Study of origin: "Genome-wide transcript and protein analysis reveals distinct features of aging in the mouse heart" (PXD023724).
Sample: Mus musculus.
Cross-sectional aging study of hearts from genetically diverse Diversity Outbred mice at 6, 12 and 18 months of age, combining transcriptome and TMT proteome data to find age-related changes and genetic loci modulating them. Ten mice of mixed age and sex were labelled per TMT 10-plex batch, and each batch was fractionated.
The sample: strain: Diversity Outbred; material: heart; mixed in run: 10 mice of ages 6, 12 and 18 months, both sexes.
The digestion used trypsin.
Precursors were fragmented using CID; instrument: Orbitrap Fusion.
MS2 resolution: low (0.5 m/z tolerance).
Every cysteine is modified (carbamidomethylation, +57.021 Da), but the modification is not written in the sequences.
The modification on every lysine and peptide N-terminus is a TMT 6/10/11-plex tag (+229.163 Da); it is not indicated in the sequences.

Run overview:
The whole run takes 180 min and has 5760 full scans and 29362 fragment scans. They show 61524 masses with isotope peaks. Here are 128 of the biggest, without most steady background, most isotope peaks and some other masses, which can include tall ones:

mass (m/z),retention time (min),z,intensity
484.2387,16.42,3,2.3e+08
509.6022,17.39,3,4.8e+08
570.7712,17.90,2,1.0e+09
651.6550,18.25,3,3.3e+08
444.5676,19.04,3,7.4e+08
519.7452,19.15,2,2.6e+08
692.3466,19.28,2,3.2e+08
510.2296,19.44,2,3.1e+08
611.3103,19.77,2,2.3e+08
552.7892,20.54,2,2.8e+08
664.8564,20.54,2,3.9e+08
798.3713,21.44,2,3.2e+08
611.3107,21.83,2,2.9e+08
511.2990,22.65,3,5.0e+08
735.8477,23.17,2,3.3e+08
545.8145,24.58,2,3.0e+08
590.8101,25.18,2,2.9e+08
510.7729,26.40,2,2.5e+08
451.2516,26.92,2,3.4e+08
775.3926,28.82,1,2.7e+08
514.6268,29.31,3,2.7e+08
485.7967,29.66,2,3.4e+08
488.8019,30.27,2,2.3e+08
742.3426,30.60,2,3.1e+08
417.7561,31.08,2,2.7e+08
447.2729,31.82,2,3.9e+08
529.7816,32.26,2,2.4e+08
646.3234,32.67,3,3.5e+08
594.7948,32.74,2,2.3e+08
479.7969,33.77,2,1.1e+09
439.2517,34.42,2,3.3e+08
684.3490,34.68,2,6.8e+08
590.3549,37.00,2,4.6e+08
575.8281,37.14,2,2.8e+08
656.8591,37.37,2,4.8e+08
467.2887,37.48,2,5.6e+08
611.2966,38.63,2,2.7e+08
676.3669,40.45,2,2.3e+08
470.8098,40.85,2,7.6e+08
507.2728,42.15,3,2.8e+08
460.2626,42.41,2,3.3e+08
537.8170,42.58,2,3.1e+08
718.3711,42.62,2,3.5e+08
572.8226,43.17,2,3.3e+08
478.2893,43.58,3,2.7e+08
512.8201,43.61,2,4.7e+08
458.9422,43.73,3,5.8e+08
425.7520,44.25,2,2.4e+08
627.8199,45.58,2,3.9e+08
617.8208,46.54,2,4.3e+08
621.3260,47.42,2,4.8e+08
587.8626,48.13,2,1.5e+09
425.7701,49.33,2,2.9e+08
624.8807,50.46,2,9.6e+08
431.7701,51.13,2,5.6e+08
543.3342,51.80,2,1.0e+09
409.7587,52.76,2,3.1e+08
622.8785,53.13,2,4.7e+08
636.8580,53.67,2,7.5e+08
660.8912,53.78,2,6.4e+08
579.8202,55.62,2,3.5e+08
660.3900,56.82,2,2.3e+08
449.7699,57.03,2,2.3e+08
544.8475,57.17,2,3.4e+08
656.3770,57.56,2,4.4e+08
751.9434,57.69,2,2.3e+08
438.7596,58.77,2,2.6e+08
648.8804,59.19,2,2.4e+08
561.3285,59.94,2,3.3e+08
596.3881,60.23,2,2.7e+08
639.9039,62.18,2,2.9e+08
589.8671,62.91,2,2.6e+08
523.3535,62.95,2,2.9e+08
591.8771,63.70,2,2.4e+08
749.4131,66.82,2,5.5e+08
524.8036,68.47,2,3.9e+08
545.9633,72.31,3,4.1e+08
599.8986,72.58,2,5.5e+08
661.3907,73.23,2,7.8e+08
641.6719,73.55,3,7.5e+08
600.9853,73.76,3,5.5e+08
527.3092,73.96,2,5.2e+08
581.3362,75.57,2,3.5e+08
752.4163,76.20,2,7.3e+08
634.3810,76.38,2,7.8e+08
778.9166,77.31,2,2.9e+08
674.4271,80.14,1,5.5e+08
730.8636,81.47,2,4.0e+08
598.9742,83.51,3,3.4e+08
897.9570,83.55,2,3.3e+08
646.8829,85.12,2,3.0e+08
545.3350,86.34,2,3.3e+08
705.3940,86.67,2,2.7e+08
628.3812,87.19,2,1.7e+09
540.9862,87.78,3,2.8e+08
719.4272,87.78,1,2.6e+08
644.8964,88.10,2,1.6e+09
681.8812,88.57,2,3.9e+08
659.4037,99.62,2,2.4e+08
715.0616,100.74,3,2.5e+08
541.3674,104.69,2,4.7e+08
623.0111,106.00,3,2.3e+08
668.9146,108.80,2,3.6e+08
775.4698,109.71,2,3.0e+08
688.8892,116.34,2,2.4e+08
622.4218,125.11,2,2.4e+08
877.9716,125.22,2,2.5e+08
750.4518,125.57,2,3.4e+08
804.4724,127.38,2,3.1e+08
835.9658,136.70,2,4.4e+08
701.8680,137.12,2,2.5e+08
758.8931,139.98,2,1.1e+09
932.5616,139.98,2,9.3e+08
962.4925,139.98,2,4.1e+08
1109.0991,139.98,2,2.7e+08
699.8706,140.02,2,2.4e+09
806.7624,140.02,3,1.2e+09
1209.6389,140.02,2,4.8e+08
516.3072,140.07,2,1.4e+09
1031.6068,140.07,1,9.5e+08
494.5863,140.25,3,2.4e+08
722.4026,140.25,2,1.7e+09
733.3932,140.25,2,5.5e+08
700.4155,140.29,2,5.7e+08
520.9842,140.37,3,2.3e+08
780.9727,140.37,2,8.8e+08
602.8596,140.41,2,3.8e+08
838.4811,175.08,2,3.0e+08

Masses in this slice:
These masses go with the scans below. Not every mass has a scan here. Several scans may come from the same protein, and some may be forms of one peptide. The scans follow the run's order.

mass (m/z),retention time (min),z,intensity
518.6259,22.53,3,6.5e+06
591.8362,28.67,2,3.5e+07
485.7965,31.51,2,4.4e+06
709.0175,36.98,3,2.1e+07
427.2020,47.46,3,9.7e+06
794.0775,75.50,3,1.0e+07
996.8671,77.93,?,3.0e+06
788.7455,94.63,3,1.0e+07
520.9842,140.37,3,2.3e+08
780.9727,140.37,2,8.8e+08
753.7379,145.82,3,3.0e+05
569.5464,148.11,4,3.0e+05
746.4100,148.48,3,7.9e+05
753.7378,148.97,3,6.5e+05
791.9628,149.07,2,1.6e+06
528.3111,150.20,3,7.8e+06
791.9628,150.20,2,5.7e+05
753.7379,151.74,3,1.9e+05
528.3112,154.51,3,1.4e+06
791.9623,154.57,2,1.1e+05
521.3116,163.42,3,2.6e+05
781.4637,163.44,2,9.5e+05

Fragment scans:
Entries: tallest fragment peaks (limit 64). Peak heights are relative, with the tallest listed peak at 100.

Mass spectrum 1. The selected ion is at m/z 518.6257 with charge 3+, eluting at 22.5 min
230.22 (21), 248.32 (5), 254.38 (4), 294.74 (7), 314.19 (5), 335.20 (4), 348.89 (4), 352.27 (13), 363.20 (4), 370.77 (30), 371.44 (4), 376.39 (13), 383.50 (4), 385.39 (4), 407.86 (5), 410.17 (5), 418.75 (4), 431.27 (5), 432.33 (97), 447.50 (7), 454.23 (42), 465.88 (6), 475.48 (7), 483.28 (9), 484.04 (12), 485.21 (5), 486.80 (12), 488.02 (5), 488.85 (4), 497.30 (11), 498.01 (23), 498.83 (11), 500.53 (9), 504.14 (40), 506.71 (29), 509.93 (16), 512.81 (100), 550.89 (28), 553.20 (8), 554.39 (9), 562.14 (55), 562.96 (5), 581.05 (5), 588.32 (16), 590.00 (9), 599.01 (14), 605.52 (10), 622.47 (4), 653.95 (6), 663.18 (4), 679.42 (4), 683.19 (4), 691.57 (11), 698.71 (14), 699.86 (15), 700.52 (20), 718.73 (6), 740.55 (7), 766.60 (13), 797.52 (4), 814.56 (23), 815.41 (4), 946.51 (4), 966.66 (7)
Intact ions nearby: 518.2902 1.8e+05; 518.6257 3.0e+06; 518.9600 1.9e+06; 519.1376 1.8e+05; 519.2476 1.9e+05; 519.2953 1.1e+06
Interpreted peaks: no ion series assigned
Shortlist: unidentified

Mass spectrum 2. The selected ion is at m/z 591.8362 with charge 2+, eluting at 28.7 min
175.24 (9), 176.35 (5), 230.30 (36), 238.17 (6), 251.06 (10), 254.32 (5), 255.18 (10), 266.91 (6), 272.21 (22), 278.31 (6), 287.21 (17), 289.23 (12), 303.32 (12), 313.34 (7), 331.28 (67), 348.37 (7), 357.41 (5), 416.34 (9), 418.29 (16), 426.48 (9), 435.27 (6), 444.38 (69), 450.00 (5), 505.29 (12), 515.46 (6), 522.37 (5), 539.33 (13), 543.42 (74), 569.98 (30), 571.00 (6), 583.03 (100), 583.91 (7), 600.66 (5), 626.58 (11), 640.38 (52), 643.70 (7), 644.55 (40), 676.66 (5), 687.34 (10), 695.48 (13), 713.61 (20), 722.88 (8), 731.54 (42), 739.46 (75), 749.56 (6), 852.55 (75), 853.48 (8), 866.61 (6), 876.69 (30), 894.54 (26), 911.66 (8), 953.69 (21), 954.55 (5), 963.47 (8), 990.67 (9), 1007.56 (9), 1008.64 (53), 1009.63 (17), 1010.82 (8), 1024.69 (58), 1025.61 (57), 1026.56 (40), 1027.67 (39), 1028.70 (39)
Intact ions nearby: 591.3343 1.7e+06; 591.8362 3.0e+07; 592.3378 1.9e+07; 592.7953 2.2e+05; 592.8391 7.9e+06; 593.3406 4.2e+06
Interpreted peaks: 175.24 = y(1) | 272.21 = y(2)-NH3 | 289.23 = y(2) | 303.32 = a(1) | 331.28 = b(1) | 416.34 = a(2) | 435.27 = y(3)-NH3 | 444.38 = b(2) | 515.46 = a(3) | 522.37 = y(4)-NH3 | 539.33 = y(4) | 543.42 = b(3) | 583.03 = precursor-H2O++ | 626.58 = b(4)-H2O | 640.38 = y(5) | 644.55 = b(4) | 713.61 = b(5)-H2O | 731.54 = b(5) | 739.46 = y(6) | 852.55 = y(7) | 853.48 = y(7) iso1 | 866.61 = a(6) | 894.54 = b(6) | 990.67 = b(7)-H2O | 1008.64 = b(7) | 1009.63 = b(7) iso1
Shortlist:
1. TIVTSYNR (confidence 0.99)
Source protein: Aconitate hydratase, mitochondrial (Aco2, Q99KI0)

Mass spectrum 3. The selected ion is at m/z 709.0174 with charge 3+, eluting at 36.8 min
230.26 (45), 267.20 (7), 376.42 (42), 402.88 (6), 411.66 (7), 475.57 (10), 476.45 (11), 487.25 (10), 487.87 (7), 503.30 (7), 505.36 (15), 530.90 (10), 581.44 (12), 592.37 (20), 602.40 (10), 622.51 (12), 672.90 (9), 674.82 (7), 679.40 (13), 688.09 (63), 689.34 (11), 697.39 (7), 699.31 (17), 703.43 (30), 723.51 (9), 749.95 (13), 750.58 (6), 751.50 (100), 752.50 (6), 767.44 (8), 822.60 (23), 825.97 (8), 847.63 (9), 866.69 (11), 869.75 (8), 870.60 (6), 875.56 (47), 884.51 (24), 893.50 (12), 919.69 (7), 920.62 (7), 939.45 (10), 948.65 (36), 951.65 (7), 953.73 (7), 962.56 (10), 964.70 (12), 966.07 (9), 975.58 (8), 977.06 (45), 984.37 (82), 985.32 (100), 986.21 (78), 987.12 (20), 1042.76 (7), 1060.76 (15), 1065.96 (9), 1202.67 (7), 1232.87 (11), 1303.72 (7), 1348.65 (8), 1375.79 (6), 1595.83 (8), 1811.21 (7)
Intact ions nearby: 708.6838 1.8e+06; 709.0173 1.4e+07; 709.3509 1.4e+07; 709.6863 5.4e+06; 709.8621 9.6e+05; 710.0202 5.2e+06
Interpreted peaks: no ion series assigned
Shortlist: no reliable match

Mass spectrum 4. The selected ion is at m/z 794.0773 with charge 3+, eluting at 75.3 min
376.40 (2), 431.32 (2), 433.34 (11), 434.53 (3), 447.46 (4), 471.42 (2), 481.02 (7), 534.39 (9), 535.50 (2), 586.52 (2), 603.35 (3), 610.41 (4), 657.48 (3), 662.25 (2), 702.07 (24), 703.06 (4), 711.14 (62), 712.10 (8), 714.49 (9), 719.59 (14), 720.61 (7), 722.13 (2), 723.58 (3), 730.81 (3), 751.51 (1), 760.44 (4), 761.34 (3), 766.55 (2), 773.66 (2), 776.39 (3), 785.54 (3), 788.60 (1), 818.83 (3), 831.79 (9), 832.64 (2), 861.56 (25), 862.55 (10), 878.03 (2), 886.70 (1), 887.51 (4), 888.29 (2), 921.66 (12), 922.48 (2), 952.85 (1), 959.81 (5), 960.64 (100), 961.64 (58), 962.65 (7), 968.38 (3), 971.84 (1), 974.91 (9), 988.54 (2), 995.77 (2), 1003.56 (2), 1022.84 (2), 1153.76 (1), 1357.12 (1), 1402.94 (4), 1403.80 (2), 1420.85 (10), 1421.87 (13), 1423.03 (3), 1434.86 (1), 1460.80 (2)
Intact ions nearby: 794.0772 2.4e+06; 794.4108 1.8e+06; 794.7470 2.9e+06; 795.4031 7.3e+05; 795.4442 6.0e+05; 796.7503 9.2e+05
Interpreted peaks: 376.40 = y(1) | 433.34 = y(2) | 434.53 = y(2) iso1 | 471.42 = b(3) | 534.39 = y(3) | 535.50 = y(3) iso1 | 657.48 = b(5) | 702.07 = y(11)-H2O++ | 711.14 = y(11)++ | 714.49 = b(6) | 719.59 = y(5) | 720.61 = y(5) iso1 | 760.44 = y(12)++ | 831.79 = b(14)++ | 861.56 = b(7) | 960.64 = b(8) | 961.64 = b(8) iso1 | 974.91 = b(17)++ | 1420.85 = y(11)
Shortlist:
1. AAVDAGFVPN[Deamidated]DM[Oxidation]QVGQTGK (confidence 0.65)
2. AAVDAGFVPNDM[Oxidation]Q[Deamidated]VGQTGK (confidence 0.25)
Positional isomers that this scan does not fully resolve.
Source protein: Electron transfer flavoprotein subunit alpha, mitochondrial (Etfa, Q99LC5)

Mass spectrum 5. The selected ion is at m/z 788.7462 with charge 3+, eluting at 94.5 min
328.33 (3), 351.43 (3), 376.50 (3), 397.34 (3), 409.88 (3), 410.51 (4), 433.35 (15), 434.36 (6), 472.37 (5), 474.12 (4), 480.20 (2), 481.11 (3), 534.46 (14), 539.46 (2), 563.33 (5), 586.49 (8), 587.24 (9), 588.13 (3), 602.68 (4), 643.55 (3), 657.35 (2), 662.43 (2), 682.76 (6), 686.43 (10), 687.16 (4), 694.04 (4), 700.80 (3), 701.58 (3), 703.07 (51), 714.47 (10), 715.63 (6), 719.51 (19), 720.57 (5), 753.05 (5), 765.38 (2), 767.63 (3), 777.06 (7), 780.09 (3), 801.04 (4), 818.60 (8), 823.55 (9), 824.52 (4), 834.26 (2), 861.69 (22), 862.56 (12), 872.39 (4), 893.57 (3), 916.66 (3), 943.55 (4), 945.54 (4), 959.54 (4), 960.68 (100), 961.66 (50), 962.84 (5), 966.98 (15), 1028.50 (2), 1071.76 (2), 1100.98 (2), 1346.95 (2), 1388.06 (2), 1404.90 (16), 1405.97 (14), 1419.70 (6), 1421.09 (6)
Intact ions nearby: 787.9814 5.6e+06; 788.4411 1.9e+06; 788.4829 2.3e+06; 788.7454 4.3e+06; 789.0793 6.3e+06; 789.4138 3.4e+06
Interpreted peaks: 376.50 = y(1) | 409.88 = y(6)++ | 433.35 = y(2) | 434.36 = y(2) iso1 | 534.46 = y(3) | 539.46 = y(8)++ | 586.49 = b(4) | 587.24 = b(10)++ | 662.43 = y(4) | 686.43 = a(6) | 703.07 = y(11)++ | 714.47 = b(6) | 715.63 = b(6) iso1 | 719.51 = y(5) | 720.57 = y(5) iso1 | 818.60 = y(6) | 823.55 = b(14)++ | 861.69 = b(7) | 862.56 = b(7) iso1 | 960.68 = b(8) | 961.66 = b(8) iso1 | 1404.90 = y(11) | 1405.97 = y(11) iso1
Shortlist:
1. AAVDAGFVPN[Deamidated]DMQVGQTGK (confidence 0.55)
2. AAVDAGFVPNDMQ[Deamidated]VGQTGK (confidence 0.40)
Positional isomers that this scan does not fully resolve.
Source protein: Electron transfer flavoprotein subunit alpha, mitochondrial (Etfa, Q99LC5)

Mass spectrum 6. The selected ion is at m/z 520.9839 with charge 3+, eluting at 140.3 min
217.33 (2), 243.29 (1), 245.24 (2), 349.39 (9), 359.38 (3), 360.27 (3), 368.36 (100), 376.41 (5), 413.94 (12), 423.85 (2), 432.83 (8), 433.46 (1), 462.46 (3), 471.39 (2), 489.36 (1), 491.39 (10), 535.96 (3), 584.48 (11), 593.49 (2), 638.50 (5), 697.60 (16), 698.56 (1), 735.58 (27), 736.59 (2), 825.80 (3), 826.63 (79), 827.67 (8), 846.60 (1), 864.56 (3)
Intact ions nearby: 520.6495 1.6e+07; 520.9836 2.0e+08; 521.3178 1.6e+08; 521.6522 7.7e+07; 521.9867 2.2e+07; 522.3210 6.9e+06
Interpreted peaks: 349.39 = b(4)++ | 368.36 = y(4)++ | 376.41 = y(1) | 413.94 = b(5)++ | 423.85 = y(5)-H2O++ | 432.83 = y(5)++ | 462.46 = b(6)++ | 471.39 = b(2) | 491.39 = y(2) | 535.96 = b(7)++ | 584.48 = b(3) | 638.50 = y(3) | 697.60 = b(4) | 698.56 = b(4) iso1 | 735.58 = y(4) | 736.59 = y(4) iso1 | 826.63 = b(5) | 827.67 = b(5) iso1 | 864.56 = y(5)
Shortlist:
1. LQLLEPFDK (confidence 0.99)
Source protein: Aconitate hydratase, mitochondrial (Aco2, Q99KI0)

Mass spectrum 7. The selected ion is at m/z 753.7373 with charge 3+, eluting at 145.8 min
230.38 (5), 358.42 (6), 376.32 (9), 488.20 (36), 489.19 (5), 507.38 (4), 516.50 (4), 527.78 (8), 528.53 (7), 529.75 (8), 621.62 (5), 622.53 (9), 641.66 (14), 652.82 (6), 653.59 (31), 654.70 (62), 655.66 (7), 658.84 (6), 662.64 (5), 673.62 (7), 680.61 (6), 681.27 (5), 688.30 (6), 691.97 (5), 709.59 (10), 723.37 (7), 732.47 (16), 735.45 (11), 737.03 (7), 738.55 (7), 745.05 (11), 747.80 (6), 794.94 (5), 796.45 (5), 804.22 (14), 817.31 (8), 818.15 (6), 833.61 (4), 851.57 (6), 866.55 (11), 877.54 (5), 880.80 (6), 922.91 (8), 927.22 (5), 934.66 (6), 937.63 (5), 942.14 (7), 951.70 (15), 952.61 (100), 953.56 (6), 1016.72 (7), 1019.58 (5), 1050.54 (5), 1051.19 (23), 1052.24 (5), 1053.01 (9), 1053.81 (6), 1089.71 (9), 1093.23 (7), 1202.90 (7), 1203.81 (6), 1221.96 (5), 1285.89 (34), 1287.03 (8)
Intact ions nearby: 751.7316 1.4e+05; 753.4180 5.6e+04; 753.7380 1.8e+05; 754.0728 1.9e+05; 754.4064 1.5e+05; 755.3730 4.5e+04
Interpreted peaks: 376.32 = y(1) | 488.20 = y(6)++ | 528.53 = b(3) | 641.66 = b(4) | 653.59 = y(3) | 654.70 = y(9)++ | 735.45 = b(12)++ | 738.55 = b(5) | 804.22 = b(13)++ | 833.61 = b(6)-H2O | 851.57 = b(6) | 866.55 = y(13)++ | 877.54 = y(5) | 922.91 = y(14)++ | 951.70 = y(15)++ | 952.61 = b(7) | 953.56 = b(7) iso1 | 1089.71 = y(7) | 1285.89 = b(10) | 1287.03 = b(10) iso1
Shortlist:
1. QGLLPLTFADPSDYNK and a sodium ion in place of a proton (+21.982 Da), position not fixed by the fragments (confidence 0.90)
Source protein: Aconitate hydratase, mitochondrial (Aco2, Q99KI0)

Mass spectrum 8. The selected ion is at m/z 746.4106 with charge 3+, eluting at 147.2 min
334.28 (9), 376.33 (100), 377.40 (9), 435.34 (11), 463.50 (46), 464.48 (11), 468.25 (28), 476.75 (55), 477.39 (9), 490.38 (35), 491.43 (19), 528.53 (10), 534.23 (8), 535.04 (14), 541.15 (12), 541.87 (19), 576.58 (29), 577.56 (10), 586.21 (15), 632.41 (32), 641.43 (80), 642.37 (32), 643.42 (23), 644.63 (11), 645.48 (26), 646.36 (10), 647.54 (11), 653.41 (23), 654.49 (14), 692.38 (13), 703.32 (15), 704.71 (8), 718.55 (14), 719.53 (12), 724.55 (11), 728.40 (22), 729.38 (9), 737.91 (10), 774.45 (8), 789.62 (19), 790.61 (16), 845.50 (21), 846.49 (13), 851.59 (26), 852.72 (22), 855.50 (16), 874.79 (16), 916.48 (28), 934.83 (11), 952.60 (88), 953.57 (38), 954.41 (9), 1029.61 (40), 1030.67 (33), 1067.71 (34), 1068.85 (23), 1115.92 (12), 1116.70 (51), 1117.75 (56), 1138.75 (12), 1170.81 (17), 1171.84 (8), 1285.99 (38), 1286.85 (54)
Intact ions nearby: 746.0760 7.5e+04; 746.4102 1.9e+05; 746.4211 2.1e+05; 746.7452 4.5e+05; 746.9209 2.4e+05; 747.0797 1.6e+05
Relative to scan 7, this peptide measures about 21.98 Da lighter. Recurring here: that scan's b(3), b(4), b(6), y(1) and y(3). Shifted by that mass: scan 7's y(5) to 855.50, y(7) to 1067.71.
Interpreted peaks: 376.33 = y(1) | 377.40 = y(1) iso1 | 476.75 = y(6)++ or b(7)++ | 490.38 = y(2) | 528.53 = b(3) | 534.23 = y(7)++ | 586.21 = b(9)++ | 641.43 = b(4) | 642.37 = b(4) iso1 | 653.41 = y(3) | 851.59 = b(6) | 855.50 = y(5) | 874.79 = b(14)++ | 952.60 = y(6) or b(7) | 1067.71 = y(7) | 1068.85 = y(7) iso1 | 1138.75 = y(8) | 1170.81 = b(9) | 1171.84 = b(9) iso1
Shortlist:
1. QGLLPLTFADPSDYNK (confidence 0.99)
Source protein: Aconitate hydratase, mitochondrial (Aco2, Q99KI0)

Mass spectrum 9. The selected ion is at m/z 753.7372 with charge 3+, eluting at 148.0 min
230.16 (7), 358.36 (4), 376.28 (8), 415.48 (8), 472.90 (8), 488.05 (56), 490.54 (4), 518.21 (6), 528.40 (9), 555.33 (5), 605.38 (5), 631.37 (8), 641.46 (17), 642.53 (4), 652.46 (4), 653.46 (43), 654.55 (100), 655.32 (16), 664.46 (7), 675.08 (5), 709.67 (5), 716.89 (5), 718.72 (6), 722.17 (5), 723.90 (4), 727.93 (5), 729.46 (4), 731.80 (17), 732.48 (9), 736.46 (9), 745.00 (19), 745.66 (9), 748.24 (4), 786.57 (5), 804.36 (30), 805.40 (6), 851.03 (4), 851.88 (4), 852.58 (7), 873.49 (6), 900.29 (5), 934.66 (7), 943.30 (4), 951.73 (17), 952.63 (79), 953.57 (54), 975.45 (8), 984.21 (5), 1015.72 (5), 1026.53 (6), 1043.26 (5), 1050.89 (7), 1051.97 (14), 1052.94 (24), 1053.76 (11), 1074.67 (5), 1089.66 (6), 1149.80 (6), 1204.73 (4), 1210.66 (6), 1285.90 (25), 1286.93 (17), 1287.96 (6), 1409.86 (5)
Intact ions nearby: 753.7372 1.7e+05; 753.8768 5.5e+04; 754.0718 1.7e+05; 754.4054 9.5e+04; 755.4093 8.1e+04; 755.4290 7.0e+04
Interpreted peaks: no ion series assigned
Shortlist: unassigned

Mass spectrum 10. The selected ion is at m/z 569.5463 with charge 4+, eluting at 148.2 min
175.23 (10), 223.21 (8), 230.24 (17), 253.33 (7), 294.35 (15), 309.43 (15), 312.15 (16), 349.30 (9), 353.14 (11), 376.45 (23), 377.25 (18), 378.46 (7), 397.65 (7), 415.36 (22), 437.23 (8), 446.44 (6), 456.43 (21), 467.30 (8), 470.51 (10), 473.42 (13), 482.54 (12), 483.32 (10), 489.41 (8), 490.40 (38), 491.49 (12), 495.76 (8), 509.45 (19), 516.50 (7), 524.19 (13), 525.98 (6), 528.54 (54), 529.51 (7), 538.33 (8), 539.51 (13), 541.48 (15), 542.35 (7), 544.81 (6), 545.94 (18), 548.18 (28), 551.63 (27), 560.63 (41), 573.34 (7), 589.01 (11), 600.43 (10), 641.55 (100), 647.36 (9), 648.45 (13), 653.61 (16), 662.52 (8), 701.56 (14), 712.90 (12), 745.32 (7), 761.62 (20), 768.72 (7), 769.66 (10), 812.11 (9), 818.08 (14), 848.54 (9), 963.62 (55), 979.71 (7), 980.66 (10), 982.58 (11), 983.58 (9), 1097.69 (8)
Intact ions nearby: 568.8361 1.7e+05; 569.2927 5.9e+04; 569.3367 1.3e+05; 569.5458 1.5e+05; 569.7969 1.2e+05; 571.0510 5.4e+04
Against scan 8, this peptide measures about 37.95 Da heavier. Recurring here: that scan's b(3), b(4), y(1) and y(2).
Interpreted peaks: 376.45 = y(1) | 415.36 = b(2) | 473.42 = y(2)-NH3 | 490.40 = y(2) | 491.49 = y(2) iso1 | 528.54 = b(3) | 529.51 = b(3) iso1 | 541.48 = b(8)-H2O++ | 589.01 = y(8)++ | 641.55 = b(4) | 653.61 = y(3) or b(10)-H2O++ | 662.52 = y(9)++ or b(10)++ | 712.90 = y(10)++ | 768.72 = y(4) | 769.66 = y(11)++ | 812.11 = b(13)++ | 818.08 = y(12)++
Shortlist:
1. QGLLPLTFADPSDYNK with a calcium ion in place of two protons (+37.947 Da); the site is not settled (confidence 0.90)
Source protein: Aconitate hydratase, mitochondrial (Aco2, Q99KI0)

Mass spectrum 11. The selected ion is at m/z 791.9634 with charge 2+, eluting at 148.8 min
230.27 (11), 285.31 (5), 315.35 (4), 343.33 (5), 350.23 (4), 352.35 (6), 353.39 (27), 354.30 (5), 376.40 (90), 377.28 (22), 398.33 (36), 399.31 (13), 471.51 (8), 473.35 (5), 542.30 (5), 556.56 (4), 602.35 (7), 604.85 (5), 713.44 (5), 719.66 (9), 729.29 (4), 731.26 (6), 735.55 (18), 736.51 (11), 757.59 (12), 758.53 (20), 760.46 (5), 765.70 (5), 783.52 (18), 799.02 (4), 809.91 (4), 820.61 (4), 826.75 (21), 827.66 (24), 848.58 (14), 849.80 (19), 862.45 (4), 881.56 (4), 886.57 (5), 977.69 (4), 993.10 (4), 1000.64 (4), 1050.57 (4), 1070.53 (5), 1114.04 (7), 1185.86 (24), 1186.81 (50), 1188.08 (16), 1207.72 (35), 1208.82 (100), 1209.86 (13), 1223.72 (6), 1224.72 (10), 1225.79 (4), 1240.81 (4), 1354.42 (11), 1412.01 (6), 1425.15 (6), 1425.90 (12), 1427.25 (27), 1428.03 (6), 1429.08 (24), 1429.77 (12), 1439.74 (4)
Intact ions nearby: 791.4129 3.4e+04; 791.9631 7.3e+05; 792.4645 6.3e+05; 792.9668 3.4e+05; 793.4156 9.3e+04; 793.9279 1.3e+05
Against scan 6, this peptide measures about 21.98 Da heavier. Recurring here: scan 6's b(2), b(5) and y(1). Moved by the same mass: that scan's y(4) to 757.59, y(5) to 886.57.
Interpreted peaks: 315.35 = a(1) | 343.33 = b(1) | 376.40 = y(1) | 377.28 = y(1) iso1 | 471.51 = b(2) | 556.56 = a(3) | 757.59 = y(4) | 826.75 = b(5) | 886.57 = y(5) | 1207.72 = b(8) | 1223.72 = y(8)-NH3 | 1240.81 = y(8)
Shortlist:
1. LQLLEPFDK, carrying a sodium ion in place of a proton (+21.982 Da) at an undetermined site (confidence 0.90)
Source protein: Aconitate hydratase, mitochondrial (Aco2, Q99KI0)

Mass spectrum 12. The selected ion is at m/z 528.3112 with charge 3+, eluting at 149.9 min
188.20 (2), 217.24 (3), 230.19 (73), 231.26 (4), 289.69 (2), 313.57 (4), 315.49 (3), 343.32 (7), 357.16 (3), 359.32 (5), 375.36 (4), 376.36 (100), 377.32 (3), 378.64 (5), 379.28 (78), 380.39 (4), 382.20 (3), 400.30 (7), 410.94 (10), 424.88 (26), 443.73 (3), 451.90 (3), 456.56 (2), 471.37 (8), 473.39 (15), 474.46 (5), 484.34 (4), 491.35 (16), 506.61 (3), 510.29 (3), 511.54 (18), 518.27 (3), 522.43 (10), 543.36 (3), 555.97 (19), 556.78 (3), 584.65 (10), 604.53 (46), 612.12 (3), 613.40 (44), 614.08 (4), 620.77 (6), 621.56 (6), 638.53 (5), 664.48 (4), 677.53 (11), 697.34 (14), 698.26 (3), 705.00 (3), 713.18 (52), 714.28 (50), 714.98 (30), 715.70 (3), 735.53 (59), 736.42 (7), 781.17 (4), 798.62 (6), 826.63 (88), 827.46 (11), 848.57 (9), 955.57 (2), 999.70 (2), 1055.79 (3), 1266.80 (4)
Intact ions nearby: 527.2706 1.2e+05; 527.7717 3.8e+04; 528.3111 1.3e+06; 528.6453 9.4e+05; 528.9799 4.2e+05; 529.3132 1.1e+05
Same neutral mass as scan 11, in a different charge state. A modification may sit on another residue here, which would move the fragments between the two sites. The peaks in common include that scan's b(1), b(2) and y(1).
Interpreted peaks: 343.32 = b(1) | 376.36 = y(1) | 377.32 = y(1) iso1 | 424.88 = b(5)++ | 443.73 = y(5)++ | 471.37 = b(2) | 473.39 = b(6)++ or y(2)-H2O | 491.35 = y(2) | 522.43 = precursor-H2O+++ | 584.65 = b(3) | 604.53 = b(8)++ | 638.53 = y(3) | 735.53 = y(4) | 736.42 = y(4) iso1 | 848.57 = b(5) | 999.70 = y(6)
Shortlist:
1. LQLLEPFDK, carrying a sodium ion in place of a proton (+21.982 Da) at an undetermined site (confidence 0.90)
Source protein: Aconitate hydratase, mitochondrial (Aco2, Q99KI0)

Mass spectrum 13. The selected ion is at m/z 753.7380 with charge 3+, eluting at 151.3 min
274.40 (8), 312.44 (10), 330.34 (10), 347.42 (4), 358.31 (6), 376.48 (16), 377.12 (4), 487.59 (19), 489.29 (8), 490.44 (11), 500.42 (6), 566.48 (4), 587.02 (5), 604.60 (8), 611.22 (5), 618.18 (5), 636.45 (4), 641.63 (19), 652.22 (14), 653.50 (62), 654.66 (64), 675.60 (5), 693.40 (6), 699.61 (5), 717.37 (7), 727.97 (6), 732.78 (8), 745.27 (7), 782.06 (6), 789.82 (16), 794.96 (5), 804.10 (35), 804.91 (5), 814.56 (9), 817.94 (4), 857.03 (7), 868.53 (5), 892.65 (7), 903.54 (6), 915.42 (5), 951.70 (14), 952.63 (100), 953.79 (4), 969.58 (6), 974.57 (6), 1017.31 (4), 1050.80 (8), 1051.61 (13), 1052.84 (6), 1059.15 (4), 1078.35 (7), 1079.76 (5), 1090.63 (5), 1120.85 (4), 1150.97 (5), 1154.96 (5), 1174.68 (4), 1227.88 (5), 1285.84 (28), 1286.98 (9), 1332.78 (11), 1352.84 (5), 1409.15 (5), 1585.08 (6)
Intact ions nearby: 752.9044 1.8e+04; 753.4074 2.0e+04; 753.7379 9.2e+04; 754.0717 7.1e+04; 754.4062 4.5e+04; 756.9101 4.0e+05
The same precursor as scan 7, but 5 min later. Recurring here: that scan's b(4), b(7), b(10), b(13)++, y(1), y(3), y(9)++ and y(15)++.
Interpreted peaks: 330.34 = a(1) | 358.31 = b(1) | 376.48 = y(1) | 490.44 = y(2) | 500.42 = a(3) | 636.45 = y(3)-NH3 | 641.63 = b(4) | 653.50 = y(3) | 654.66 = y(9)++ | 804.10 = b(13)++ | 951.70 = y(15)++ | 952.63 = b(7) | 953.79 = b(7) iso1 | 974.57 = y(6) | 1285.84 = b(10) | 1286.98 = b(10) iso1
Shortlist:
1. QGLLPLTFADPSDYNK with a sodium ion in place of a proton (+21.982 Da) (unlocalised) (confidence 0.90)
Source protein: Aconitate hydratase, mitochondrial (Aco2, Q99KI0)

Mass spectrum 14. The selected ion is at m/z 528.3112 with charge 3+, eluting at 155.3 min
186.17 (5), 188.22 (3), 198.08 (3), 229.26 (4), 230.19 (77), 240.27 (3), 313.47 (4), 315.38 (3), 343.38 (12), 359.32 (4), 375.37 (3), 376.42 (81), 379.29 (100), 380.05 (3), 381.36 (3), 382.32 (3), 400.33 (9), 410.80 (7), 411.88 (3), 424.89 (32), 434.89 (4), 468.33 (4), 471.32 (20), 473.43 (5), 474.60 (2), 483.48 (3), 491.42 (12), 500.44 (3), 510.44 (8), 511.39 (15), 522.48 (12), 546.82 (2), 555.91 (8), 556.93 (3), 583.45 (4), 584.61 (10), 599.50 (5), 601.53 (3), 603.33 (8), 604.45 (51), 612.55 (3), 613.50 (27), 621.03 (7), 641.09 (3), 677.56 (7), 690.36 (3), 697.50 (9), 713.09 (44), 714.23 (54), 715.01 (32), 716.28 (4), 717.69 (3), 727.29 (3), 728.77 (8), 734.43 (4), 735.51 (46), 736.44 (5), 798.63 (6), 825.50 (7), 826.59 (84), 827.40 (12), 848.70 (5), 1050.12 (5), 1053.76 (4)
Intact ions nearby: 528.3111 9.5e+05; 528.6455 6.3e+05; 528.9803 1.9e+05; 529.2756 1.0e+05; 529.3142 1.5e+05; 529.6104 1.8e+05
The same precursor as scan 12, but 5 min later. Recurring here: that scan's b(2), b(3), b(5), b(5)++, b(8)++, y(1), y(2) and y(4).
Interpreted peaks: 315.38 = a(1) | 343.38 = b(1) | 376.42 = y(1) | 424.89 = b(5)++ | 471.32 = b(2) | 491.42 = y(2) | 500.44 = y(6)++ | 522.48 = precursor-H2O+++ | 584.61 = b(3) | 604.45 = b(8)++ | 621.03 = y(8)++ | 697.50 = b(4) | 735.51 = y(4) | 736.44 = y(4) iso1 | 848.70 = b(5)
Shortlist:
1. LQLLEPFDK and a sodium ion in place of a proton (+21.982 Da), position not fixed by the fragments (confidence 0.90)
Source protein: Aconitate hydratase, mitochondrial (Aco2, Q99KI0)

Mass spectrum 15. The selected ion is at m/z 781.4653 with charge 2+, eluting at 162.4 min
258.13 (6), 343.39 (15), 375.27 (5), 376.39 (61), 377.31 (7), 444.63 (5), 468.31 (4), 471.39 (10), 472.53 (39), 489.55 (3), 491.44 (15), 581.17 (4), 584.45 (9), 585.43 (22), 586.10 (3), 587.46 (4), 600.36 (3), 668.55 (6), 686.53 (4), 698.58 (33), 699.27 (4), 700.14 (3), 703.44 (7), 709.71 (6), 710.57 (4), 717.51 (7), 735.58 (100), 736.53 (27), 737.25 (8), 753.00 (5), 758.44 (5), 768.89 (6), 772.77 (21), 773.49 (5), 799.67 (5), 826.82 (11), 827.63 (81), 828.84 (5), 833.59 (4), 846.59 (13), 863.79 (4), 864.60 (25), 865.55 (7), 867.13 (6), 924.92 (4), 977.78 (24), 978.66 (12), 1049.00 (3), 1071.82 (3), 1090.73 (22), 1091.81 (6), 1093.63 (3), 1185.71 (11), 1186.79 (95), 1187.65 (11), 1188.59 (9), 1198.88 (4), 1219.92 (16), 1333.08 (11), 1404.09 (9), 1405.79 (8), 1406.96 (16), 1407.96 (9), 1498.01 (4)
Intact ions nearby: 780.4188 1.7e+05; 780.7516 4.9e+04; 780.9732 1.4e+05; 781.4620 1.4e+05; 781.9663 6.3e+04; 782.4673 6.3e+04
Relative to scan 6, the neutral mass is about 0.99 Da heavier. Recurring here: that scan's y(1), y(2), y(4) and y(5).
Interpreted peaks: 343.39 = b(1) | 376.39 = y(1) | 377.31 = y(1) iso1 | 472.53 = b(2) | 489.55 = y(6)++ | 491.44 = y(2) | 585.43 = b(3) | 698.58 = b(4) | 717.51 = y(4)-H2O | 735.58 = y(4) | 736.53 = y(4) iso1 | 772.77 = precursor-H2O++ | 799.67 = a(5) | 827.63 = b(5) | 846.59 = y(5)-H2O | 864.60 = y(5) | 865.55 = y(5) iso1 | 977.78 = y(6) | 978.66 = y(6) iso1 | 1071.82 = b(7) | 1090.73 = y(7) | 1091.81 = y(7) iso1 | 1186.79 = b(8) | 1187.65 = b(8) iso1 | 1219.92 = y(8)
Shortlist:
1. LQ[Deamidated]LLEPFDK (confidence 0.99)
Source protein: Aconitate hydratase, mitochondrial (Aco2, Q99KI0)

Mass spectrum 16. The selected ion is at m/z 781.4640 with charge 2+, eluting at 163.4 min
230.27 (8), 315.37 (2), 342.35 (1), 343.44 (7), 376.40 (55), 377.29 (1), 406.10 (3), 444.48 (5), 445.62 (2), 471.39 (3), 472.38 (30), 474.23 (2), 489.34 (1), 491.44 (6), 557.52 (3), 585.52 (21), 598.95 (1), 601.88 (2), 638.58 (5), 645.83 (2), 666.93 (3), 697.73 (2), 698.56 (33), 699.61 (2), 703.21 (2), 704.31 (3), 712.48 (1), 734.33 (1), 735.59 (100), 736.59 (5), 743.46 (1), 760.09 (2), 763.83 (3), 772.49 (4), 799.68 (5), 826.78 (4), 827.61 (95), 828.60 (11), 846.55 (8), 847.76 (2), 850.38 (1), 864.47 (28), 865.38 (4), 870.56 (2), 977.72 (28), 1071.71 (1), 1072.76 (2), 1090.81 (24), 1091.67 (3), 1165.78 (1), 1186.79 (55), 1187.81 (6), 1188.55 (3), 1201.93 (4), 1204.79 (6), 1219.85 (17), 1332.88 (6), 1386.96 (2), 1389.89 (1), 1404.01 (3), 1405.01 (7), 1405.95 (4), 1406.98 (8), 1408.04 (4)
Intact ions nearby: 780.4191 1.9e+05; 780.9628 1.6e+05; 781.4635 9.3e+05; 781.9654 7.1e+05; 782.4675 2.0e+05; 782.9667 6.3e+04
Same precursor as scan 15. The peaks in common include that scan's b(8), y(1), y(2), y(4), y(5), y(6), y(7) and y(8).
Interpreted peaks: 315.37 = a(1) | 343.44 = b(1) | 376.40 = y(1) | 377.29 = y(1) iso1 | 444.48 = a(2) | 472.38 = b(2) | 491.44 = y(2) | 557.52 = a(3) | 585.52 = b(3) | 638.58 = y(3) | 698.56 = b(4) | 699.61 = b(4) iso1 | 735.59 = y(4) | 736.59 = y(4) iso1 | 772.49 = precursor-H2O++ | 799.68 = a(5) | 827.61 = b(5) | 828.60 = b(5) iso1 | 846.55 = y(5)-H2O | 864.47 = y(5) | 865.38 = y(5) iso1 | 977.72 = y(6) | 1071.71 = b(7) | 1072.76 = y(7)-H2O | 1090.81 = y(7) | 1091.67 = y(7) iso1 | 1186.79 = b(8) | 1187.81 = b(8) iso1 | 1201.93 = y(8)-H2O | 1219.85 = y(8)
Shortlist:
1. LQ[Deamidated]LLEPFDK (confidence 0.99)
Source protein: Aconitate hydratase, mitochondrial (Aco2, Q99KI0)

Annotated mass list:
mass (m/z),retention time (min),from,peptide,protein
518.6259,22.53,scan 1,unknown,-
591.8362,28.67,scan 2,TIVTSYNR,Aco2
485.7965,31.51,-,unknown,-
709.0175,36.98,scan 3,unknown,-
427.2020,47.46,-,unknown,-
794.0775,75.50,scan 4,AAVDAGFVPN[Deamidated]DM[Oxidation]QVGQTGK (site uncertain),Etfa
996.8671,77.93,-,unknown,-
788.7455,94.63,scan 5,AAVDAGFVPN[Deamidated]DMQVGQTGK (site uncertain),Etfa
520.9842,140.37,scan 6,LQLLEPFDK,Aco2
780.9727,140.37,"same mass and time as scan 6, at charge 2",LQLLEPFDK,Aco2
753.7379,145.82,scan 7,"QGLLPLTFADPSDYNK plus a sodium ion in place of a proton (+21.982 Da), site not determined",Aco2
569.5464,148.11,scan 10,"QGLLPLTFADPSDYNK and a calcium ion in place of two protons (+37.947 Da), position not fixed by the fragments",Aco2
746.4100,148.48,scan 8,QGLLPLTFADPSDYNK,Aco2
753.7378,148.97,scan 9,unknown,-
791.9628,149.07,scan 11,"LQLLEPFDK, carrying a sodium ion in place of a proton (+21.982 Da) at an undetermined site",Aco2
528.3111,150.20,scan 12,"LQLLEPFDK plus a sodium ion in place of a proton (+21.982 Da), site not determined",Aco2
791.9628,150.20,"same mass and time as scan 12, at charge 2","LQLLEPFDK plus a sodium ion in place of a proton (+21.982 Da), site not determined",Aco2
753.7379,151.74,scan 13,QGLLPLTFADPSDYNK + a sodium ion in place of a proton (+21.982 Da) (site open),Aco2
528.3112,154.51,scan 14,LQLLEPFDK with a sodium ion in place of a proton (+21.982 Da); the site is not settled,Aco2
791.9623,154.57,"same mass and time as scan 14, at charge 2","LQLLEPFDK, carrying a sodium ion in place of a proton (+21.982 Da) at an undetermined site",Aco2
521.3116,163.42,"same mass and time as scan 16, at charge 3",LQ[Deamidated]LLEPFDK,Aco2
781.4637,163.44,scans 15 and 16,LQ[Deamidated]LLEPFDK,Aco2

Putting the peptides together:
- Scans 2, 6, 7, 8, 10, 11, 12, 13, 14, 15 and 16: 3 peptides of Aconitate hydratase, mitochondrial (Aco2, Q99KI0). These scans cover residues 467-474, 565-573 and 702-717 of its 780 residues.